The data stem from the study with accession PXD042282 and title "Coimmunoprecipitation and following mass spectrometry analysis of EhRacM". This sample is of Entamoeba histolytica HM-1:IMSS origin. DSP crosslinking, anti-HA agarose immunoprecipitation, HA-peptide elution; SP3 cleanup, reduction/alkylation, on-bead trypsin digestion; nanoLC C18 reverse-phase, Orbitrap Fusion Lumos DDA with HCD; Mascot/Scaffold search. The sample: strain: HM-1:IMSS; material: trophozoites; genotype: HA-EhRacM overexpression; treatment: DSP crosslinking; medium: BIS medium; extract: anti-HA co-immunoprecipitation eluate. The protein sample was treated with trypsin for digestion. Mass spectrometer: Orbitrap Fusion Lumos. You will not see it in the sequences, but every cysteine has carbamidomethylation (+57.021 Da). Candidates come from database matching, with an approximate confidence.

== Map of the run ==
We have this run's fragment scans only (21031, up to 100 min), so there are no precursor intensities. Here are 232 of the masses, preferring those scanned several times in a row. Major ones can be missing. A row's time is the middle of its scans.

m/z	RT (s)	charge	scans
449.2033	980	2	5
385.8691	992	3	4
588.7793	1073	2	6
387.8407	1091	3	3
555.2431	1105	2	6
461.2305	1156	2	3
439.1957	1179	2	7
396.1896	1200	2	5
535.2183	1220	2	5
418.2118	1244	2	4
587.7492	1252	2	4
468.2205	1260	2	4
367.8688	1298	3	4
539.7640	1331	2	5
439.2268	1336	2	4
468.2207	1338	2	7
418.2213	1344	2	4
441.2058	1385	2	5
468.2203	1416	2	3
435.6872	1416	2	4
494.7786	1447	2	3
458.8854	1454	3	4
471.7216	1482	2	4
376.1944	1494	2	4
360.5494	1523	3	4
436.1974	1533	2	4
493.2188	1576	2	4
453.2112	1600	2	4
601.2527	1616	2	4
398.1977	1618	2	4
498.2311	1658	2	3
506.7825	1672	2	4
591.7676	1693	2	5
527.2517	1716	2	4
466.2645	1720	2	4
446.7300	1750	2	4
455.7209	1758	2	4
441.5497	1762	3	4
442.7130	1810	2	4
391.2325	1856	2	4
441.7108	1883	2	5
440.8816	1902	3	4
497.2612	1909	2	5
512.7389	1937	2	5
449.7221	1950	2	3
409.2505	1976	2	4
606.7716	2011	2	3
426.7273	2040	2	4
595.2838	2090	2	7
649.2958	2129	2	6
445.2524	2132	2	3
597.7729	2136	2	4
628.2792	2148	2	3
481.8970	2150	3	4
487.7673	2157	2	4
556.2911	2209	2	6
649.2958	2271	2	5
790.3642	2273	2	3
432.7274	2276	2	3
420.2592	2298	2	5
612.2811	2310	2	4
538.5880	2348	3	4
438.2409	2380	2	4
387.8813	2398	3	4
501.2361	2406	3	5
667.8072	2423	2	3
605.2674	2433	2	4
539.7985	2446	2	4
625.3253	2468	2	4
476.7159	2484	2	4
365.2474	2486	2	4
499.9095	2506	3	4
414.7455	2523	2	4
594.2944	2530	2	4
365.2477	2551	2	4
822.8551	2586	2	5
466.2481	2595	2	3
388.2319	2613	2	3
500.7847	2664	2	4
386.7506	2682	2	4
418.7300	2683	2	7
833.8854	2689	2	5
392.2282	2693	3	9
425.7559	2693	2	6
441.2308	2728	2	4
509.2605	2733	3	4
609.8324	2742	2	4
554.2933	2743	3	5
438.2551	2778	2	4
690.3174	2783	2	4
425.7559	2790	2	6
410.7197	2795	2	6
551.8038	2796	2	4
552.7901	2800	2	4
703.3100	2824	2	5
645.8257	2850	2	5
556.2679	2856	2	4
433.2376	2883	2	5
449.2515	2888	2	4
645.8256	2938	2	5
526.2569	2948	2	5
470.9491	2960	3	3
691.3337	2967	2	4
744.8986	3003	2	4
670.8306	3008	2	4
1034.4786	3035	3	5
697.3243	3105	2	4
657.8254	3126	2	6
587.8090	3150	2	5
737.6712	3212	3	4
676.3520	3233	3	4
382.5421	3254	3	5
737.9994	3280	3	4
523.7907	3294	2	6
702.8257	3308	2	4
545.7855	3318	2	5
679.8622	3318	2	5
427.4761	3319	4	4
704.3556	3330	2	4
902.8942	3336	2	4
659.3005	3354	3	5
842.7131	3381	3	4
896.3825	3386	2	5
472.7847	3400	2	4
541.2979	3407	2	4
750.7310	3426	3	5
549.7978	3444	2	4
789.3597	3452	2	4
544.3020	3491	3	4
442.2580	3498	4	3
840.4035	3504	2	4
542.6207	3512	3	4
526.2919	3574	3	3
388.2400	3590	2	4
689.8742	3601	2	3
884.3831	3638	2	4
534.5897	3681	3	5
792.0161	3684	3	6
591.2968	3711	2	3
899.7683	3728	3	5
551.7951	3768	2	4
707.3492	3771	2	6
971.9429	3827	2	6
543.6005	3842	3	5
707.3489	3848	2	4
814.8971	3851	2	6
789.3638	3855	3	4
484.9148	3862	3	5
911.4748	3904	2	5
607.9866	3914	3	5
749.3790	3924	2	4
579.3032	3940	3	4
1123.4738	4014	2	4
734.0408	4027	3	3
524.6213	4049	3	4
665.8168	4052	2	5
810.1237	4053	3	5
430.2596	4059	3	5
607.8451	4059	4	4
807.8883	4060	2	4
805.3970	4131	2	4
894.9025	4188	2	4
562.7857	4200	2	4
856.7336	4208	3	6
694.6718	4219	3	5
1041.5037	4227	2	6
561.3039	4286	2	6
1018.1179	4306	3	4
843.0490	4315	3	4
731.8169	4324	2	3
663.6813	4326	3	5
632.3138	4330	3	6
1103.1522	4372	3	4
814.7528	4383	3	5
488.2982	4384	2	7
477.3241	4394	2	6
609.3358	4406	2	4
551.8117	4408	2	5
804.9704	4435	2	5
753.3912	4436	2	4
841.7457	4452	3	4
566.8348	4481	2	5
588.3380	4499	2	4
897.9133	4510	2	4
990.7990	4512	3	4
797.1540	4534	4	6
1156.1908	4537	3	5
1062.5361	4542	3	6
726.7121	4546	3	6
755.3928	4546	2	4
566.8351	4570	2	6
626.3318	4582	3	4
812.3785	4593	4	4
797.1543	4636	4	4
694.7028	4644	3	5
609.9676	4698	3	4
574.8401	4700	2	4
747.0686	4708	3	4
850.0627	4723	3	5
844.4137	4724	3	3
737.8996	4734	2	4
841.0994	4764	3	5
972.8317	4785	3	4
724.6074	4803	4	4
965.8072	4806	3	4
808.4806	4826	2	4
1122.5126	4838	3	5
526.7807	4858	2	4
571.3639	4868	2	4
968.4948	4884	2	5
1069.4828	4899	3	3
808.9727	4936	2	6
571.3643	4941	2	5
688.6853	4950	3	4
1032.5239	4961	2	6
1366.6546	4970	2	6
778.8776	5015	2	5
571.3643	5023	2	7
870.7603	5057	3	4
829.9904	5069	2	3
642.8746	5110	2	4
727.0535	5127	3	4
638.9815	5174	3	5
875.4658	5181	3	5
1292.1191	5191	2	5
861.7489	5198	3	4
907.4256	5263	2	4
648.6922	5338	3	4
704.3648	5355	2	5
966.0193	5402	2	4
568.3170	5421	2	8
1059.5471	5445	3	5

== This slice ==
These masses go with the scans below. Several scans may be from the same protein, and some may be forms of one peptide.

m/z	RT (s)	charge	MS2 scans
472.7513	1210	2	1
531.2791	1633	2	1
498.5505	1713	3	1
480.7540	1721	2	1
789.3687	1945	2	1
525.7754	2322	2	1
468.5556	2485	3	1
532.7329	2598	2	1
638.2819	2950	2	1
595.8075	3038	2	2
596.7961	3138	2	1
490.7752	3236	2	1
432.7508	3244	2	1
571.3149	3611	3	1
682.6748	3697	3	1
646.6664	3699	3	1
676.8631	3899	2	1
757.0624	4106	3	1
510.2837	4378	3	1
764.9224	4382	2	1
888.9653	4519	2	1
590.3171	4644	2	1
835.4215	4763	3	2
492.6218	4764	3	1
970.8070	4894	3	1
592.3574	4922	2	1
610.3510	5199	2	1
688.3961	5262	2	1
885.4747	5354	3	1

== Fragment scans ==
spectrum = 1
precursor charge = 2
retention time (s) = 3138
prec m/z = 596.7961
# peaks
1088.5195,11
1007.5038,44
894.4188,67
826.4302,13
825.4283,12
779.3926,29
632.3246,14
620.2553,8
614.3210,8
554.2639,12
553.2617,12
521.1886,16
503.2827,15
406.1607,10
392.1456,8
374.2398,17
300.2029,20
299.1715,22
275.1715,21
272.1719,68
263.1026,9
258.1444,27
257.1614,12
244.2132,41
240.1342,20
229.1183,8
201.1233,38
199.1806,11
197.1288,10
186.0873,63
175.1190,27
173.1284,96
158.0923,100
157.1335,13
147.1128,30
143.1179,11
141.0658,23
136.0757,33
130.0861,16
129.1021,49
Peak assignments:
129.1021,y1-H2O
130.0861,y1-NH3
147.1128,y1
158.0923,a2
186.0873,b2
201.1233,internal-LD-CO
229.1183,internal-LD
257.1614,y2-H2O
258.1444,y2-NH3
263.1026,internal-DF
275.1715,y2
299.1715,b3
374.2398,y3
392.1456,internal-DFE
406.1607,internal-FEE
503.2827,y4
521.1886,internal-DFEE
632.3246,y5
779.3926,y6
894.4188,y7
1007.5038,y8
Candidate peptides:
- NALDFEEVQK - high
Protein: sphinganine-1-phosphate aldolase (EHI_039350, C4M8C7)

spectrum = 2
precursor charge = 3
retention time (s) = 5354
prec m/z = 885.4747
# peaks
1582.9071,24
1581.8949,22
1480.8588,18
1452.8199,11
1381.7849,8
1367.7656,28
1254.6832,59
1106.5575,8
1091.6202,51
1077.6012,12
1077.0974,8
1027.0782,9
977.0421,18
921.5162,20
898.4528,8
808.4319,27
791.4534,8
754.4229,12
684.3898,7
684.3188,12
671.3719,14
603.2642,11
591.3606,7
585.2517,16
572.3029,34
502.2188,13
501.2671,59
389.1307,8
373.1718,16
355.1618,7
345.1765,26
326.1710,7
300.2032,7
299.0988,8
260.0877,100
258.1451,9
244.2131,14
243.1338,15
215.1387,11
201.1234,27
Peak assignments:
201.1234,internal-TV
215.1387,internal-LT
243.1338,internal-IE
258.1451,y2-H2O
260.0877,b3
345.1765,a4
355.1618,b4-H2O
373.1718,b4
501.2671,y4
502.2188,b5
572.3029,y5
585.2517,b6-H2O
603.2642,b6
671.3719,y6
684.3188,b7-H2O
684.3898,y12^2+
791.4534,y14^2+
808.4319,y7
921.5162,y8
977.0421,y18^2+
1077.0974,y20^2+
1077.6012,y20^2+ 13C
1091.6202,y10
1254.6832,y11
1367.7656,y12
1480.8588,y13
1581.8949,y14
1582.9071,y14 13C
Candidate peptides:
- SGDIETVGNSLTLLYGILHVAPQEK - high
Protein: Formin homology 2 domain containing protein (EHI_090250, C4M8H3)

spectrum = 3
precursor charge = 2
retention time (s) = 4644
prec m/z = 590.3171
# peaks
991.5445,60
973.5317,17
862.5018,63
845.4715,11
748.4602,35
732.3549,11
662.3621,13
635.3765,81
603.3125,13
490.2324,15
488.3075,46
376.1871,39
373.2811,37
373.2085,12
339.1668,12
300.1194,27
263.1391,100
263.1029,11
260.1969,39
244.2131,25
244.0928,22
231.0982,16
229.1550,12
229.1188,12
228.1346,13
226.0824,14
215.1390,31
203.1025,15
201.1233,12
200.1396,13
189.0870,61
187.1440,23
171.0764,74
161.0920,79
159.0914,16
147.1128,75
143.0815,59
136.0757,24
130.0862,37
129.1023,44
Peak assignments:
129.1023,y1-H2O
130.0862,y1-NH3
147.1128,y1
161.0920,a2
171.0764,b2-H2O
189.0870,b2
200.1396,internal-NL-CO
201.1233,internal-DL-CO
203.1025,internal-TE-CO
226.0824,internal-EN-H2O
228.1346,internal-NL
229.1188,internal-DL
231.0982,internal-TE
244.0928,internal-EN
260.1969,y2
263.1029,internal-FD
300.1194,b3-H2O
373.2811,y3
376.1871,internal-LFD
488.3075,y4
490.2324,internal-NLFD
635.3765,y5
748.4602,y6
845.4715,y7-NH3
862.5018,y7
973.5317,y8-H2O
991.5445,y8
Candidate peptides:
- STENLFDLIK - high
Protein: HECT-type E3 ubiquitin transferase (EHI_078580, C4M4F0)

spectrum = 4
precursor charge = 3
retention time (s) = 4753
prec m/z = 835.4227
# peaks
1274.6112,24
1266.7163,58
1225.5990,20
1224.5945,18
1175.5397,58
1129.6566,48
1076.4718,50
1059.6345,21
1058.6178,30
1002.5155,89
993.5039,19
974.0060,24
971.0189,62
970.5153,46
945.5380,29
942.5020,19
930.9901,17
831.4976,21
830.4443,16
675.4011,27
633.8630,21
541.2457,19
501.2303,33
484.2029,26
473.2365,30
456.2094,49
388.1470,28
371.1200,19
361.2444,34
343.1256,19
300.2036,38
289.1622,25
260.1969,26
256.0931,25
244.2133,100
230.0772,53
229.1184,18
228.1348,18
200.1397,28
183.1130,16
Peak assignments:
200.1397,internal-NL-CO
228.1348,internal-NL
230.0772,internal-DN
256.0931,b3-H2O
260.1969,y2
361.2444,y3
371.1200,b4-NH3
388.1470,b4
473.2365,a5
484.2029,b5-NH3
501.2303,b5
633.8630,y12^2+
675.4011,y6
830.4443,y15^2+
831.4976,y8
945.5380,y9
970.5153,y19-CH4SO^2+
971.0189,y19-CH4SO^2+ 13C
974.0060,y18^2+
993.5039,y19-H2O^2+
1002.5155,y19^2+
1058.6178,y10
1129.6566,y11
1266.7163,y12
Candidate peptides:
- GTDNLGSAEM(+15.99)FVHALNGVSNITLK - high
Protein: Diaphanous protein, putative (EHI_125300, C4M622)

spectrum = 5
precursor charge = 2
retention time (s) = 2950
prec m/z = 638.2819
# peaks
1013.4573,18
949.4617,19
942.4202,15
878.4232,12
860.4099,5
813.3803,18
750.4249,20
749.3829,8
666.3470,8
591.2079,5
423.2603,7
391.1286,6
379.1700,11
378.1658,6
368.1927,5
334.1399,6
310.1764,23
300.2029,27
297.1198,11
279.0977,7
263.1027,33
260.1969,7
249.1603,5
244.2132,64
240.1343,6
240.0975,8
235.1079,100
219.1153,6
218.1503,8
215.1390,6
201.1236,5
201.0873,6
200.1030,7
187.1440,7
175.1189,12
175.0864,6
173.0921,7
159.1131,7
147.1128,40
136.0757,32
Peak assignments:
136.0757,immonium Y
147.1128,y1
173.0921,internal-AE-CO
201.0873,internal-AE
235.1079,a2
263.1027,b2
310.1764,y2
334.1399,b3
391.1286,internal-EM(+15.99)N
423.2603,y3
666.3470,y5
749.3829,y6-CH4SO
813.3803,y6
878.4232,y7-CH4SO
942.4202,y7
949.4617,y8-CH4SO
1013.4573,y8
Candidate peptides:
- DFAEM(+15.99)NEIYK - high
Protein: Diaphanous protein, putative (EHI_125300, C4M622)

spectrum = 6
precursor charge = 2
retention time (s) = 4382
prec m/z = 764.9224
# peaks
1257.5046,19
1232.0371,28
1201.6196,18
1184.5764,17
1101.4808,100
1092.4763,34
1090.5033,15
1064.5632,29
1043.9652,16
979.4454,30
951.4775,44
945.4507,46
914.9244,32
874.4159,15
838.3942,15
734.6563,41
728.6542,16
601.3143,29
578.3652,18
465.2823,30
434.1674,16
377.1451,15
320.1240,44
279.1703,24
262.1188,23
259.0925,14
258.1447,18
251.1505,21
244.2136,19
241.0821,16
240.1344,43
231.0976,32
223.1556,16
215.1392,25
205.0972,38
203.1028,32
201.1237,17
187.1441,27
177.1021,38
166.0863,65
Peak assignments:
187.1441,a2
215.1392,b2
258.1447,y2-H2O
465.2823,b4
578.3652,b5
601.3143,y10^2+
838.3942,y7
951.4775,y8
1064.5632,y9
1201.6196,y10
Candidate peptides:
- TLLHIIQEYAAEK - fairly high
Protein: Diaphanous protein, putative (EHI_125300, C4M622)

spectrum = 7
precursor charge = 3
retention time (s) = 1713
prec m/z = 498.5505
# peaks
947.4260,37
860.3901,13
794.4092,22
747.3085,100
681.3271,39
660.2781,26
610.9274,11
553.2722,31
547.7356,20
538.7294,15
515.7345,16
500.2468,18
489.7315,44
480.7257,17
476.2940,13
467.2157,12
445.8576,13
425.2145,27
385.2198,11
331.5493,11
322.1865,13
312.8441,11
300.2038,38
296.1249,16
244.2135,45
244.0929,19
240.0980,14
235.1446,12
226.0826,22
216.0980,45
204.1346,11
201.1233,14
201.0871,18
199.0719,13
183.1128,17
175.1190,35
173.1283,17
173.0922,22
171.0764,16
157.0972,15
Peak assignments:
216.0980,a2
226.0826,b2-H2O
244.0929,b2
385.2198,y3
500.2468,y4
515.7345,y9-CH4SO^2+
538.7294,y9-H2O^2+
547.7356,y9^2+
660.2781,y5
747.3085,y6
860.3901,y7
947.4260,y8
Candidate peptides:
- NEGVM(+15.99)SISCDTHK - high
Protein: sphinganine-1-phosphate aldolase (EHI_039350, C4M8C7)

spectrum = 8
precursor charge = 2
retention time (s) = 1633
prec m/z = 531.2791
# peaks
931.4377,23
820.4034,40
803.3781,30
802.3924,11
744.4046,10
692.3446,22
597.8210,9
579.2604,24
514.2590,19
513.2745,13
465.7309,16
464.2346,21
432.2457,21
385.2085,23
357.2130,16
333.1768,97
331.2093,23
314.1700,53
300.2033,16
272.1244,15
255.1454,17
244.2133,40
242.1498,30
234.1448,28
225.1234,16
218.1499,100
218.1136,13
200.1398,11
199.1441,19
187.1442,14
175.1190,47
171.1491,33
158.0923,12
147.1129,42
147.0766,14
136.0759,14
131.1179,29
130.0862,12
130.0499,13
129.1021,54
Peak assignments:
129.1021,y1-H2O
130.0862,y1-NH3
147.1129,y1
225.1234,b2-NH3
234.1448,y2
242.1498,b2
464.2346,y4
465.7309,y8-H2O^2+
579.2604,y5
692.3446,y6
802.3924,y7-H2O
803.3781,y7-NH3
820.4034,y7
931.4377,y8-NH3
Candidate peptides:
- IQQIDTESK - high
Protein: Diaphanous protein, putative (EHI_125300, C4M622)

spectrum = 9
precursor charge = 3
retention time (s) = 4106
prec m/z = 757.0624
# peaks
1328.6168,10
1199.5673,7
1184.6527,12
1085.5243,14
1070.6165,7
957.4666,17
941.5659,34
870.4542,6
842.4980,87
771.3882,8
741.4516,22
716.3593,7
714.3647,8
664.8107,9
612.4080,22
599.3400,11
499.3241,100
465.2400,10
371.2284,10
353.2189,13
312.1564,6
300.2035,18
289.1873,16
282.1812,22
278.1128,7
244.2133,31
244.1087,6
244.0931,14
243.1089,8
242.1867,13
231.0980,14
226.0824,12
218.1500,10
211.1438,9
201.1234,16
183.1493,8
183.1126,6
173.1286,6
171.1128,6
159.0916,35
Peak assignments:
159.0916,immonium W
183.1493,internal-IP-CO
201.1234,y2-NH3
211.1438,internal-IP
218.1500,y2
226.0824,internal-NE-H2O
231.0980,internal-TE
242.1867,b2
243.1089,internal-QN
244.0931,internal-NE
244.1087,internal-GW
282.1812,internal-PLA
289.1873,y3
353.2189,b3-H2O
371.2284,b3
499.3241,y5
599.3400,b5
612.4080,y6
664.8107,b11^2+
714.3647,b6
741.4516,y7
771.3882,b7
842.4980,y8
941.5659,y9
957.4666,b8
1070.6165,y10
1085.5243,b9
1184.6527,y11
1199.5673,b10
1328.6168,b11
Candidate peptides:
- LKEEVDGWQNEVTEIPLAAK - high
Protein: Diaphanous protein, putative (EHI_125300, C4M622)

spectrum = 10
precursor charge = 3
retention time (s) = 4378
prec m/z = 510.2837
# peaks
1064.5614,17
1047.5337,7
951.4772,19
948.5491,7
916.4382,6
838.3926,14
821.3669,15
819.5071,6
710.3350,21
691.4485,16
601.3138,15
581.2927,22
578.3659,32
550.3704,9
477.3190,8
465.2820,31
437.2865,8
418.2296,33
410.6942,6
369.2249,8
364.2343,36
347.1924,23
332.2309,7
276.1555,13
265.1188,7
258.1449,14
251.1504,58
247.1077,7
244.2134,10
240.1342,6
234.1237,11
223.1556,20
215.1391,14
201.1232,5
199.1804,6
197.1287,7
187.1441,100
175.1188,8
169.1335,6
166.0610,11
Same neutral mass as scan 6, in a different charge state and at about the same time. The peaks in common include that scan's b2, b4, b5, y7, y8, y9 and y10^2+.
Peak assignments:
187.1441,a2
197.1287,b2-H2O
215.1391,b2
223.1556,internal-LH-CO
251.1504,internal-LH
258.1449,y2-H2O
276.1555,y2
347.1924,y3
364.2343,internal-LLH
410.6942,y7-H2O^2+
418.2296,y4
437.2865,a4
465.2820,b4
477.3190,internal-LLHI
550.3704,a5
578.3659,b5
581.2927,y5
601.3138,y10^2+
691.4485,b6
710.3350,y6
819.5071,b7
821.3669,y7-NH3
838.3926,y7
948.5491,b8
951.4772,y8
1047.5337,y9-NH3
1064.5614,y9
Candidate peptides:
- TLLHIIQEYAAEK - high
Protein: Diaphanous protein, putative (EHI_125300, C4M622)

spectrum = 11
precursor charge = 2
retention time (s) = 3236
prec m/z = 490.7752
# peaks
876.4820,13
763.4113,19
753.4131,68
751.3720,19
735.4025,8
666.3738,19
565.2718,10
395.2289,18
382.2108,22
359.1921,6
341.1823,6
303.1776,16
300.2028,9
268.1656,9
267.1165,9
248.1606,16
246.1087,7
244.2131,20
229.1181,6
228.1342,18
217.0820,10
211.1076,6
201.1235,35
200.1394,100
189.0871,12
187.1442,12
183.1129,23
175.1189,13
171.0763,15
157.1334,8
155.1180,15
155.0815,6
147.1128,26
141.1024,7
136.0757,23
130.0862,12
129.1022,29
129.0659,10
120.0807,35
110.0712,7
Peak assignments:
120.0807,immonium F
129.1022,y1-H2O
130.0862,y1-NH3
147.1128,y1
183.1129,internal-LS-H2O
200.1394,a2
201.1235,internal-LS
211.1076,b2-NH3
228.1342,b2
246.1087,internal-SGT
248.1606,y2
359.1921,internal-LSGT
395.2289,y3
735.4025,y7-H2O
753.4131,y7
Candidate peptides:
- NLSGTLFTK - high
Protein: Diaphanous protein, putative (EHI_125300, C4M622)

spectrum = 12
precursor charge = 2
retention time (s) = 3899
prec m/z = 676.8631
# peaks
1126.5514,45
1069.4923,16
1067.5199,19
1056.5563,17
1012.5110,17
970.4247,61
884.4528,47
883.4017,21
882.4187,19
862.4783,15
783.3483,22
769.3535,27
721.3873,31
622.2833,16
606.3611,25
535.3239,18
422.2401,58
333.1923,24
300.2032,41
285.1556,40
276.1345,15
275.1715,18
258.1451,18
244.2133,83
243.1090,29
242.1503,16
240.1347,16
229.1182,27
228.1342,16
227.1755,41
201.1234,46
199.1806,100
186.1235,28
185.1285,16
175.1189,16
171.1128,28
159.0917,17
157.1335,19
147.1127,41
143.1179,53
Peak assignments:
147.1127,y1
199.1806,a2
227.1755,b2
258.1451,y2-NH3
275.1715,y2
422.2401,y3
535.3239,y4
606.3611,y5
721.3873,y6
884.4528,y7
1012.5110,y8
1126.5514,y9
Candidate peptides:
- ILNQYDAIFQK - high
Protein: EF-hand calcium-binding domain containing protein (EHI_168390, C4M4P9)

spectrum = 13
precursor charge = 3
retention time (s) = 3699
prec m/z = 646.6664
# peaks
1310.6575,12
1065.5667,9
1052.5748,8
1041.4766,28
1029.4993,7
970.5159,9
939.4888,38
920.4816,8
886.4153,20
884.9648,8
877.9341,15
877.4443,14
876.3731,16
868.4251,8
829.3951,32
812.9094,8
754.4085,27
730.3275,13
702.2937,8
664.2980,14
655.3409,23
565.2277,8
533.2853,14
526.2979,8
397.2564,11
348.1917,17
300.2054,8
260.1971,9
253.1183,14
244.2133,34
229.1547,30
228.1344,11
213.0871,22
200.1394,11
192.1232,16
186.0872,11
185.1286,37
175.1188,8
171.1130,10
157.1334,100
Peak assignments:
157.1334,a2
171.1130,internal-IG
185.1286,b2
186.0872,internal-GQ
200.1394,internal-AK
228.1344,internal-QV
260.1971,y2
397.2564,y3
526.2979,y4
655.3409,y5
754.4085,y6
812.9094,y14^2+
868.4251,y15-H2O^2+
886.4153,b8
939.4888,y8
1052.5748,y9
1310.6575,y11
Candidate peptides:
- ALEDAKEEIGQVEEHIK - high
Protein: Diaphanous protein, putative (EHI_125300, C4M622)

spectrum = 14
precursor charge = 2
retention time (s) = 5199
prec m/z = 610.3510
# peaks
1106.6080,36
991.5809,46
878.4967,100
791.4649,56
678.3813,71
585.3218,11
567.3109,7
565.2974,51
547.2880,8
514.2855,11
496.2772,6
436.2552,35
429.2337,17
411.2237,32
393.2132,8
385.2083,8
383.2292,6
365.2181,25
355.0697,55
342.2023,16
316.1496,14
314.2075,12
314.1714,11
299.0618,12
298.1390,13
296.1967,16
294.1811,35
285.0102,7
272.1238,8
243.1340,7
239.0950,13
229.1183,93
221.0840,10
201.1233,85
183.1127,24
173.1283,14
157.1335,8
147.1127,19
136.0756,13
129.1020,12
Peak assignments:
129.1020,y1-H2O
147.1127,y1
201.1233,a2
229.1183,b2
243.1340,internal-IE
272.1238,internal-EAA
294.1811,y2
298.1390,internal-DLS-H2O
314.1714,internal-IEA
314.2075,a3
316.1496,internal-DLS
342.2023,b3
365.2181,y3
385.2083,internal-IEAA
411.2237,b4-H2O
429.2337,b4
436.2552,y4
547.2880,y5-H2O
565.2974,y5
678.3813,y6
791.4649,y7
878.4967,y8
991.5809,y9
1106.6080,y10
Candidate peptides:
- LDLSLIEAAFK - high
Protein: Diaphanous protein, putative (EHI_125300, C4M622)

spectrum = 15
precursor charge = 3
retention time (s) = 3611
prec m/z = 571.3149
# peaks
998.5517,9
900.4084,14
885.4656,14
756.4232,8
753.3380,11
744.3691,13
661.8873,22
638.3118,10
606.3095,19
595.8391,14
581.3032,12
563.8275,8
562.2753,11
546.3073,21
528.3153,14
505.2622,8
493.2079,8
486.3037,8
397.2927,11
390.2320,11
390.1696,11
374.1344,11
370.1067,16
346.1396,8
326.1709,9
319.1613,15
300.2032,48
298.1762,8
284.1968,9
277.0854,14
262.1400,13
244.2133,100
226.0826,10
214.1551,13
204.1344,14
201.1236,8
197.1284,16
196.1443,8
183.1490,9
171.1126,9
Peak assignments:
277.0854,b2
326.1709,b3-CH4SO
390.1696,b3
528.3153,y5
563.8275,y10^2+
661.8873,y12^2+
756.4232,y7
885.4656,y8
998.5517,y9
Candidate peptides:
- M(+15.99)ELPVKLEEVGPNIK - high
Protein: Diaphanous protein, putative (EHI_125300, C4M622)

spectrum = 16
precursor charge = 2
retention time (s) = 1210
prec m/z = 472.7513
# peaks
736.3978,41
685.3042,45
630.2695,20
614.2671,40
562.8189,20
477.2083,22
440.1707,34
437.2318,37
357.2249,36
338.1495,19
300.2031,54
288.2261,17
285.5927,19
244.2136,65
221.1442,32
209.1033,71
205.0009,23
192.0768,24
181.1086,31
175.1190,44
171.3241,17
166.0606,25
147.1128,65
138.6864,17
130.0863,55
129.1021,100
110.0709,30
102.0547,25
Peak assignments:
110.0709,immonium H
129.1021,y1-H2O
130.0863,y1-NH3
147.1128,y1
181.1086,a2
209.1033,b2
437.2318,y7^2+
477.2083,internal-YQNA
614.2671,b5
685.3042,b6
736.3978,y6
Candidate peptides:
- AHYQNAIK - high
Protein: sphinganine-1-phosphate aldolase (EHI_039350, C4M8C7)

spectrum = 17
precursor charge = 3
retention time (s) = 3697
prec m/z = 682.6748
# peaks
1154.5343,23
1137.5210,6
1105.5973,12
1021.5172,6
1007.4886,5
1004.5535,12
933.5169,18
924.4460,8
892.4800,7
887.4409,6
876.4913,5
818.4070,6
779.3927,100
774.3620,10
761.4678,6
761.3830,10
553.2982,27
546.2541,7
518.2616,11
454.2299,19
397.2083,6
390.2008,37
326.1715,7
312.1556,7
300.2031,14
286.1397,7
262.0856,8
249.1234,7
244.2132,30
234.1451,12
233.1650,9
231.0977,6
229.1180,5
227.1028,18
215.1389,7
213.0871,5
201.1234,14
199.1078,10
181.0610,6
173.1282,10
Peak assignments:
199.1078,y3^2+
201.1234,internal-EV-CO
213.0871,internal-TE-H2O
227.1028,internal-PE
229.1180,internal-EV
231.0977,internal-TE
234.1451,y2
286.1397,internal-EVG
326.1715,internal-PEV
390.2008,y7^2+
397.2083,y3
454.2299,y4
546.2541,internal-PEVGY
553.2982,y5
761.3830,b6
779.3927,y7
892.4800,y8
924.4460,b7
1007.4886,b8-H2O
1021.5172,y9
1154.5343,b9
Candidate peptides:
- IKEFENYTEIPEVGYSK - high
Protein: sphinganine-1-phosphate aldolase (EHI_039350, C4M8C7)

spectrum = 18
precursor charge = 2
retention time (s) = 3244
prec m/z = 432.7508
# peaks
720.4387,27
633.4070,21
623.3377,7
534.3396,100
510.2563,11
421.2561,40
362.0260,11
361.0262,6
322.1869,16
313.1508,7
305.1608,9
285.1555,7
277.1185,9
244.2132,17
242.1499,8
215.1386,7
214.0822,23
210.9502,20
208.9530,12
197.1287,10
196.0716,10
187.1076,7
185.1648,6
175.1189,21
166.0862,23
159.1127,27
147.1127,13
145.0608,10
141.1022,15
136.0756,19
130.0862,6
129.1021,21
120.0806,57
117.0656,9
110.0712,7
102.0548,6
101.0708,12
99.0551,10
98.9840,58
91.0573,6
Peak assignments:
117.0656,a2
120.0806,immonium F
145.0608,b2
159.1127,internal-SV-CO
175.1189,y1
187.1076,internal-SV
214.0822,b3-H2O
305.1608,y2-NH3
313.1508,b4-H2O
322.1869,y2
421.2561,y3
534.3396,y4
633.4070,y5
720.4387,y6
Candidate peptides:
- GSSVLVFR - high
Protein: sphinganine-1-phosphate aldolase (EHI_039350, C4M8C7)

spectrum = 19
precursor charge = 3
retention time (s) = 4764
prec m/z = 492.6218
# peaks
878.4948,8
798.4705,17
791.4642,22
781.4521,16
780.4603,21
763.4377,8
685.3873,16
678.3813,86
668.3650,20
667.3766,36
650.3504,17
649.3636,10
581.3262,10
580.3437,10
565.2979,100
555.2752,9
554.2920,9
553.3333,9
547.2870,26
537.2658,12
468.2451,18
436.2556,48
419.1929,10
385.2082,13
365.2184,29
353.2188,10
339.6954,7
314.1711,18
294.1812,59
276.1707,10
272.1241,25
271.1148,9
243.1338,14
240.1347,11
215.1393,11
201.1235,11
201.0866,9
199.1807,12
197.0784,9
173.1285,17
Compared with scan 14, this peptide measures about 256.16 Da heavier. Shared peaks include scan 14's y2, y3, y4, y5, y6, y7 and y8. Shifted by that mass: that scan's b4 to 685.3873 (b6 here).
Peak assignments:
173.1285,internal-LS-CO
201.0866,internal-EA
201.1235,internal-LS
215.1393,internal-IE-CO
240.1347,b2-NH3
243.1338,internal-IE
272.1241,internal-EAA
276.1707,y2-H2O
294.1812,y2
314.1711,internal-IEA
339.6954,y6^2+
353.2188,b3-NH3
365.2184,y3
385.2082,internal-IEAA
419.1929,internal-EAAF
436.2556,y4
468.2451,b4-NH3
547.2870,y5-H2O
565.2979,y5
580.3437,b5-H2O
581.3262,b5-NH3
667.3766,b6-H2O
668.3650,b6-NH3
678.3813,y6
685.3873,b6
780.4603,b7-H2O
781.4521,b7-NH3
791.4642,y7
798.4705,b7
878.4948,y8
Candidate peptides:
- QKLDLSLIEAAFK - high
Protein: Diaphanous protein, putative (EHI_125300, C4M622)

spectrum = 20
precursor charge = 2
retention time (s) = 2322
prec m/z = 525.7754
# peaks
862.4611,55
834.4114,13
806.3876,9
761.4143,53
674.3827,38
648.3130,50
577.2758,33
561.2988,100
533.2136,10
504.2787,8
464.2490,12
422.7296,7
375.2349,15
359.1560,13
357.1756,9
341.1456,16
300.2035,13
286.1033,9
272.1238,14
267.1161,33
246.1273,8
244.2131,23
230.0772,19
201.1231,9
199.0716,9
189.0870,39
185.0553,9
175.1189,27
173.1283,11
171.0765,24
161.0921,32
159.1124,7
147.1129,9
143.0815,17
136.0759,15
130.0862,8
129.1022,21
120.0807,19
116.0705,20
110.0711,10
Peak assignments:
161.0921,a2
171.0765,b2-H2O
173.1283,internal-SI-CO
175.1189,y1
189.0870,b2
201.1231,internal-SI
272.1238,b3-H2O
359.1560,b4-H2O
375.2349,y3
422.7296,y8-H2O^2+
504.2787,y4
561.2988,y5
674.3827,y6
761.4143,y7
862.4611,y8
Candidate peptides:
- STTSIGESLR - high
Protein: sphinganine-1-phosphate aldolase (EHI_039350, C4M8C7)

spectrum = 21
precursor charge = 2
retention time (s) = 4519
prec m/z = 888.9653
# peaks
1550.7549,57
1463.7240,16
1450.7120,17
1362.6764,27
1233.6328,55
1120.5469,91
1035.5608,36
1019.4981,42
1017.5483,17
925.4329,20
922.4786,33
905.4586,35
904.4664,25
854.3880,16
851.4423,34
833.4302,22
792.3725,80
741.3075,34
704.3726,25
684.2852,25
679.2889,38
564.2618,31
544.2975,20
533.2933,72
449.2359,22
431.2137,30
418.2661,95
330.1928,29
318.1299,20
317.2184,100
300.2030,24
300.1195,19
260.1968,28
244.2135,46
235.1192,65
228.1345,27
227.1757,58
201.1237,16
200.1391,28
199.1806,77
Peak assignments:
199.1806,a2
200.1391,internal-NI-CO
201.1237,internal-LS
227.1757,b2
228.1345,internal-NI
300.1195,internal-STE-H2O
318.1299,internal-STE
431.2137,internal-LSTE
449.2359,y4
544.2975,b5
564.2618,y5
679.2889,y6
792.3725,y7
905.4586,y8
1019.4981,y9
1120.5469,y10
1233.6328,y11
1362.6764,y12
1463.7240,y13
1550.7549,y14
Candidate peptides:
- ILSTEITNILDDTNSK - high
Protein: HECT-type E3 ubiquitin transferase (EHI_078580, C4M4F0)

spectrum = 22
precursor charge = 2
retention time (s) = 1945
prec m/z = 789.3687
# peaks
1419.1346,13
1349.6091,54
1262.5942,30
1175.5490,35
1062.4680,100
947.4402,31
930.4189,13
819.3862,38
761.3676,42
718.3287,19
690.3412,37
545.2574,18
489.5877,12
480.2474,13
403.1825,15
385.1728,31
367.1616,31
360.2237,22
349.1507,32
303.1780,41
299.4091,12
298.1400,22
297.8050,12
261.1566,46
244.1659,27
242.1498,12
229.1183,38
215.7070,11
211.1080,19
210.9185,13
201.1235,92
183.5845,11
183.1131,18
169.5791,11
Peak assignments:
201.1235,a2
211.1080,b2-H2O
229.1183,b2
261.1566,y2
298.1400,b3-H2O
360.2237,y3
385.1728,b4-H2O
403.1825,b4
690.3412,y6
819.3862,y7
930.4189,y8-NH3
947.4402,y8
1062.4680,y9
1175.5490,y10
1262.5942,y11
1349.6091,y12
Candidate peptides:
- EVSSIDQENSEVNK - high
Protein: Diaphanous protein, putative (EHI_125300, C4M622)

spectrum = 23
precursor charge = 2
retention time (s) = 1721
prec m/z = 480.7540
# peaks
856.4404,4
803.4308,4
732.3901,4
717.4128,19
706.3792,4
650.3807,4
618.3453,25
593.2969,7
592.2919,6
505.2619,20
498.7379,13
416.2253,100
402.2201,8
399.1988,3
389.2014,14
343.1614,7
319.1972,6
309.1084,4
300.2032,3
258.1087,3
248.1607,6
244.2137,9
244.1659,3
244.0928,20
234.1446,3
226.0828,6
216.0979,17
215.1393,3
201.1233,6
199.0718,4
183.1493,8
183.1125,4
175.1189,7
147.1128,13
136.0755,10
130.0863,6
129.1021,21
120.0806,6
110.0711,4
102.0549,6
Peak assignments:
102.0549,immonium E
129.1021,y1-H2O
130.0863,y1-NH3
147.1128,y1
216.0979,a2
226.0828,b2-H2O
244.0928,b2
248.1607,y2
258.1087,internal-GEA
319.1972,y3
343.1614,b3
505.2619,y5
618.3453,y6
717.4128,y7
Candidate peptides:
- NEVIGEATK - high
Protein: sphinganine-1-phosphate aldolase (EHI_039350, C4M8C7)

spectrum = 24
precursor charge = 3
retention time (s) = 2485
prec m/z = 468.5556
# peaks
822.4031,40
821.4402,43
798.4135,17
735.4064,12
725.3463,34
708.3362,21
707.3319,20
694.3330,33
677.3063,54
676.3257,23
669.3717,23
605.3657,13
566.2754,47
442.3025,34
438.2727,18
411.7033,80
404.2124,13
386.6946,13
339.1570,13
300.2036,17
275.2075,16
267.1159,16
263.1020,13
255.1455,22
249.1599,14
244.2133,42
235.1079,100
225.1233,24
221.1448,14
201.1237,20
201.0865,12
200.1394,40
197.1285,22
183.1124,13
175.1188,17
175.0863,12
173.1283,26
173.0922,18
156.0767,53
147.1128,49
Compared with scan 5, the neutral mass is about 128.10 Da heavier. Recurring here: scan 5's b2 and y1. Moved by the same mass: that scan's y2 to 438.2727 (y3 here).
Peak assignments:
147.1128,y1
235.1079,a2
263.1020,b2
275.2075,y2
438.2727,y3
Candidate peptides:
- DFAEM(+15.99)NEIYKK - fairly high
Protein: Diaphanous protein, putative (EHI_125300, C4M622)

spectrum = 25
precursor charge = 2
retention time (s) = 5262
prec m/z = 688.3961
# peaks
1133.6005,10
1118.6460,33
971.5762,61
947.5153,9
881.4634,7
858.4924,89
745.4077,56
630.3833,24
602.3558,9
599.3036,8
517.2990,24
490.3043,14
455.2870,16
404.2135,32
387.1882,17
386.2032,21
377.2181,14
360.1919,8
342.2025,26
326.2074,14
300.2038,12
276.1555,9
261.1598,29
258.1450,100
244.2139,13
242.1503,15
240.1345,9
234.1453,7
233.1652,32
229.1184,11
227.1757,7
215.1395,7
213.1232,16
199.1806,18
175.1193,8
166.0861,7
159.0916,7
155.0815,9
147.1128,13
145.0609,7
Peak assignments:
145.0609,b2
147.1128,y1
199.1806,internal-LI-CO
227.1757,internal-LI
229.1184,internal-ID
233.1652,internal-LF-CO
240.1345,b3-H2O
242.1503,internal-IQ
258.1450,b3
261.1598,internal-LF
276.1555,y2
342.2025,internal-LID
386.2032,y3-H2O
387.1882,y3-NH3
404.2135,y3
455.2870,internal-LIDL
517.2990,y4
630.3833,y5
745.4077,y6
858.4924,y7
971.5762,y8
1118.6460,y9
Candidate peptides:
- SGLFLIDLIQEK - high
Protein: HECT-type E3 ubiquitin transferase (EHI_078580, C4M4F0)

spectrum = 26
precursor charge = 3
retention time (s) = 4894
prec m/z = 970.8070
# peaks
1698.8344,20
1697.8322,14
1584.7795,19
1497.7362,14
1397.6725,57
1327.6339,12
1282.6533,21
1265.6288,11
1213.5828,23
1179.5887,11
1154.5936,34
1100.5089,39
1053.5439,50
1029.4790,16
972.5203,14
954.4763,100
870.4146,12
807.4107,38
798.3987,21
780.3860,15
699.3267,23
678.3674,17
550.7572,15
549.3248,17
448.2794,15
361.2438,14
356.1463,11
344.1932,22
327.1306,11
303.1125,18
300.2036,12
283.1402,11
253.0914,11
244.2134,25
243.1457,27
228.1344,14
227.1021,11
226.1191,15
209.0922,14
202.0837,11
Peak assignments:
202.0837,internal-NS
209.0922,internal-PE-H2O
226.1191,b2-NH3
227.1021,internal-PE
228.1344,internal-IN
243.1457,b2
303.1125,internal-CAA
344.1932,b3
356.1463,internal-PEE
361.2438,y3
448.2794,y4
549.3248,y5
550.7572,b10^2+
678.3674,y6
699.3267,b6
780.3860,b7-H2O
798.3987,b7
807.4107,y7
954.4763,y8
1029.4790,b9
1053.5439,y9
1100.5089,b10
1154.5936,y10
1213.5828,b11
1265.6288,y11-NH3
1282.6533,y11
1327.6339,b12
1397.6725,y12
1697.8322,y15
1698.8344,y15 13C
Candidate peptides:
- NKTPEEVCAAINSVDQTVFEETSTIK - high
Protein: Diaphanous protein, putative (EHI_125300, C4M622)

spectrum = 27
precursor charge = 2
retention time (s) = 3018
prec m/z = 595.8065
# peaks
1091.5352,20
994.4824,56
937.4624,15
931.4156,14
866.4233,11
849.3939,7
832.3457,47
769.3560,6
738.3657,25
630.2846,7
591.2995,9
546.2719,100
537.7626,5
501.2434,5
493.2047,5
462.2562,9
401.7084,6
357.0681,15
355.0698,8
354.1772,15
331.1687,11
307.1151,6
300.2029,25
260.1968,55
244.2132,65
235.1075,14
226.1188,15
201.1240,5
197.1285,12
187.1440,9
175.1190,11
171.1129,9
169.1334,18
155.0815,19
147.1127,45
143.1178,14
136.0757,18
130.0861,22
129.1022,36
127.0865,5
Peak assignments:
127.0865,internal-PG-CO
129.1022,y1-H2O
130.0861,y1-NH3
147.1127,y1
155.0815,internal-PG
169.1334,a2
197.1285,b2
226.1188,internal-PGA
260.1968,y2
354.1772,internal-PGAQ
462.2562,y4
501.2434,internal-PGAQF
537.7626,y10-NH3^2+
546.2719,y10^2+
591.2995,y5
630.2846,internal-PGAQFE
738.3657,y6
849.3939,y7-NH3
866.4233,y7
931.4156,b9
937.4624,y8
994.4824,y9
1091.5352,y10
Candidate peptides:
- VPGAQFESDIK - high
Protein: Diaphanous protein, putative (EHI_125300, C4M622)

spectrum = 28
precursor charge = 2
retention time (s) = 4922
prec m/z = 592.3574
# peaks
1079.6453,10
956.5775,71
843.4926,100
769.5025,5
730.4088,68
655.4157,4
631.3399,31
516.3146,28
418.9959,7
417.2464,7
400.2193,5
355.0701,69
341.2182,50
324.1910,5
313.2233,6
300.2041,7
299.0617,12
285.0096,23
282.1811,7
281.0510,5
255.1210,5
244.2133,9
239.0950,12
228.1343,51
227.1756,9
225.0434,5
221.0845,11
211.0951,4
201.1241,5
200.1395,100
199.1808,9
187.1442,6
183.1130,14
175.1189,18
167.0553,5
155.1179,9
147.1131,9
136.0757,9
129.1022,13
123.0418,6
Peak assignments:
175.1189,y1
199.1808,internal-LL-CO
200.1395,a2
227.1756,internal-LL
228.1343,b2
313.2233,a3
324.1910,b3-NH3
341.2182,b3
400.2193,y3-NH3
417.2464,y3
516.3146,y4
631.3399,y5
730.4088,y6
843.4926,y7
956.5775,y8
Candidate peptides:
- NLLLVDVLER - high
Protein: HECT-type E3 ubiquitin transferase (EHI_078580, C4M4F0)

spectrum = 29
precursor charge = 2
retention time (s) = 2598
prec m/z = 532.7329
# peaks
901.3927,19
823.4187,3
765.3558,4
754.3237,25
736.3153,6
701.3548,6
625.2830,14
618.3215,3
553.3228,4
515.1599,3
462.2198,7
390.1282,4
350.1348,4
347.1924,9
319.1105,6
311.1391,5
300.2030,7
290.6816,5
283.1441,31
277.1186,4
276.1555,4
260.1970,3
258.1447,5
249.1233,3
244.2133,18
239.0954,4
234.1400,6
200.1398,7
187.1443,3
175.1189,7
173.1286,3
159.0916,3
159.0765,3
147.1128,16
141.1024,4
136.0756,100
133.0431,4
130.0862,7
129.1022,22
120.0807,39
Peak assignments:
120.0807,immonium F
129.1022,y1-H2O
130.0862,y1-NH3
136.0756,immonium Y
147.1128,y1
249.1233,internal-FE-CO
258.1447,y2-H2O
276.1555,y2
277.1186,internal-FE
283.1441,a2
311.1391,b2
347.1924,y3
350.1348,internal-YDA
462.2198,y4
625.2830,y5
736.3153,y6-H2O
754.3237,y6
901.3927,y7
Candidate peptides:
- YFEYDAEK - high
Protein: sphinganine-1-phosphate aldolase (EHI_039350, C4M8C7)

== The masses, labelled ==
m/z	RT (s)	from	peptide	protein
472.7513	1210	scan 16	AHYQNAIK	sphinganine-1-phosphate aldolase (C4M8C7)
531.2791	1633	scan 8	IQQIDTESK	Diaphanous protein, putative (C4M622)
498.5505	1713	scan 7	NEGVM(+15.99)SISCDTHK	sphinganine-1-phosphate aldolase (C4M8C7)
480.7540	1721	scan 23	NEVIGEATK	sphinganine-1-phosphate aldolase (C4M8C7)
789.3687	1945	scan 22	EVSSIDQENSEVNK	Diaphanous protein, putative (C4M622)
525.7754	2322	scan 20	STTSIGESLR	sphinganine-1-phosphate aldolase (C4M8C7)
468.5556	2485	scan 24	DFAEM(+15.99)NEIYKK	Diaphanous protein, putative (C4M622)
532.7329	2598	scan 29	YFEYDAEK	sphinganine-1-phosphate aldolase (C4M8C7)
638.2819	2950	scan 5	DFAEM(+15.99)NEIYK	Diaphanous protein, putative (C4M622)
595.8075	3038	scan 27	VPGAQFESDIK	Diaphanous protein, putative (C4M622)
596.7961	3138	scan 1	NALDFEEVQK	sphinganine-1-phosphate aldolase (C4M8C7)
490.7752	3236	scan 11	NLSGTLFTK	Diaphanous protein, putative (C4M622)
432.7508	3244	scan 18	GSSVLVFR	sphinganine-1-phosphate aldolase (C4M8C7)
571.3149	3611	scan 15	M(+15.99)ELPVKLEEVGPNIK	Diaphanous protein, putative (C4M622)
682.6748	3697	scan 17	IKEFENYTEIPEVGYSK	sphinganine-1-phosphate aldolase (C4M8C7)
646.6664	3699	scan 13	ALEDAKEEIGQVEEHIK	Diaphanous protein, putative (C4M622)
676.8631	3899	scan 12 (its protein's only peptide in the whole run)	ILNQYDAIFQK	EF-hand calcium-binding domain containing protein (C4M4P9) (rests on one peptide)
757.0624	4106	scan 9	LKEEVDGWQNEVTEIPLAAK	Diaphanous protein, putative (C4M622)
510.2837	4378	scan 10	TLLHIIQEYAAEK	Diaphanous protein, putative (C4M622)
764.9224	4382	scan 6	TLLHIIQEYAAEK	Diaphanous protein, putative (C4M622)
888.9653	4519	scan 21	ILSTEITNILDDTNSK	HECT-type E3 ubiquitin transferase (C4M4F0)
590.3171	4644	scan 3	STENLFDLIK	HECT-type E3 ubiquitin transferase (C4M4F0)
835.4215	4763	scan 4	GTDNLGSAEM(+15.99)FVHALNGVSNITLK	Diaphanous protein, putative (C4M622)
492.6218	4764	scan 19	QKLDLSLIEAAFK	Diaphanous protein, putative (C4M622)
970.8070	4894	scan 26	NKTPEEVCAAINSVDQTVFEETSTIK	Diaphanous protein, putative (C4M622)
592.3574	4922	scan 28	NLLLVDVLER	HECT-type E3 ubiquitin transferase (C4M4F0)
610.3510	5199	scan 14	LDLSLIEAAFK	Diaphanous protein, putative (C4M622)
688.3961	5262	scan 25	SGLFLIDLIQEK	HECT-type E3 ubiquitin transferase (C4M4F0)
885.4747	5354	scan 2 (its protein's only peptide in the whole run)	SGDIETVGNSLTLLYGILHVAPQEK	Formin homology 2 domain containing protein (C4M8H3) (rests on one peptide)

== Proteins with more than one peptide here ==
- Scans 1, 7, 16, 17, 18, 20, 23 and 29: 8 peptides of sphinganine-1-phosphate aldolase (EHI_039350, C4M8C7). These scans cover residues 53-79, 89-96, 114-122, 177-184, 225-234, 300-312 and 319-326 of its 514 residues.
- Scans 3, 21, 25 and 28: 4 peptides of HECT-type E3 ubiquitin transferase (EHI_078580, C4M4F0). These scans cover residues 221-230, 450-459, 1142-1153 and 1707-1722 of its 2123 residues.
- Scans 4, 5, 6, 8, 9, 10, 11, 13, 14, 15, 19, 22, 24, 26 and 27: 14 peptides of Diaphanous protein, putative (EHI_125300, C4M622). These scans cover residues 520-533, 542-550, 746-754, 763-775, 817-842, 847-863, 866-889, 897-911, 971-1014 and 1058-1068 of its 1183 residues.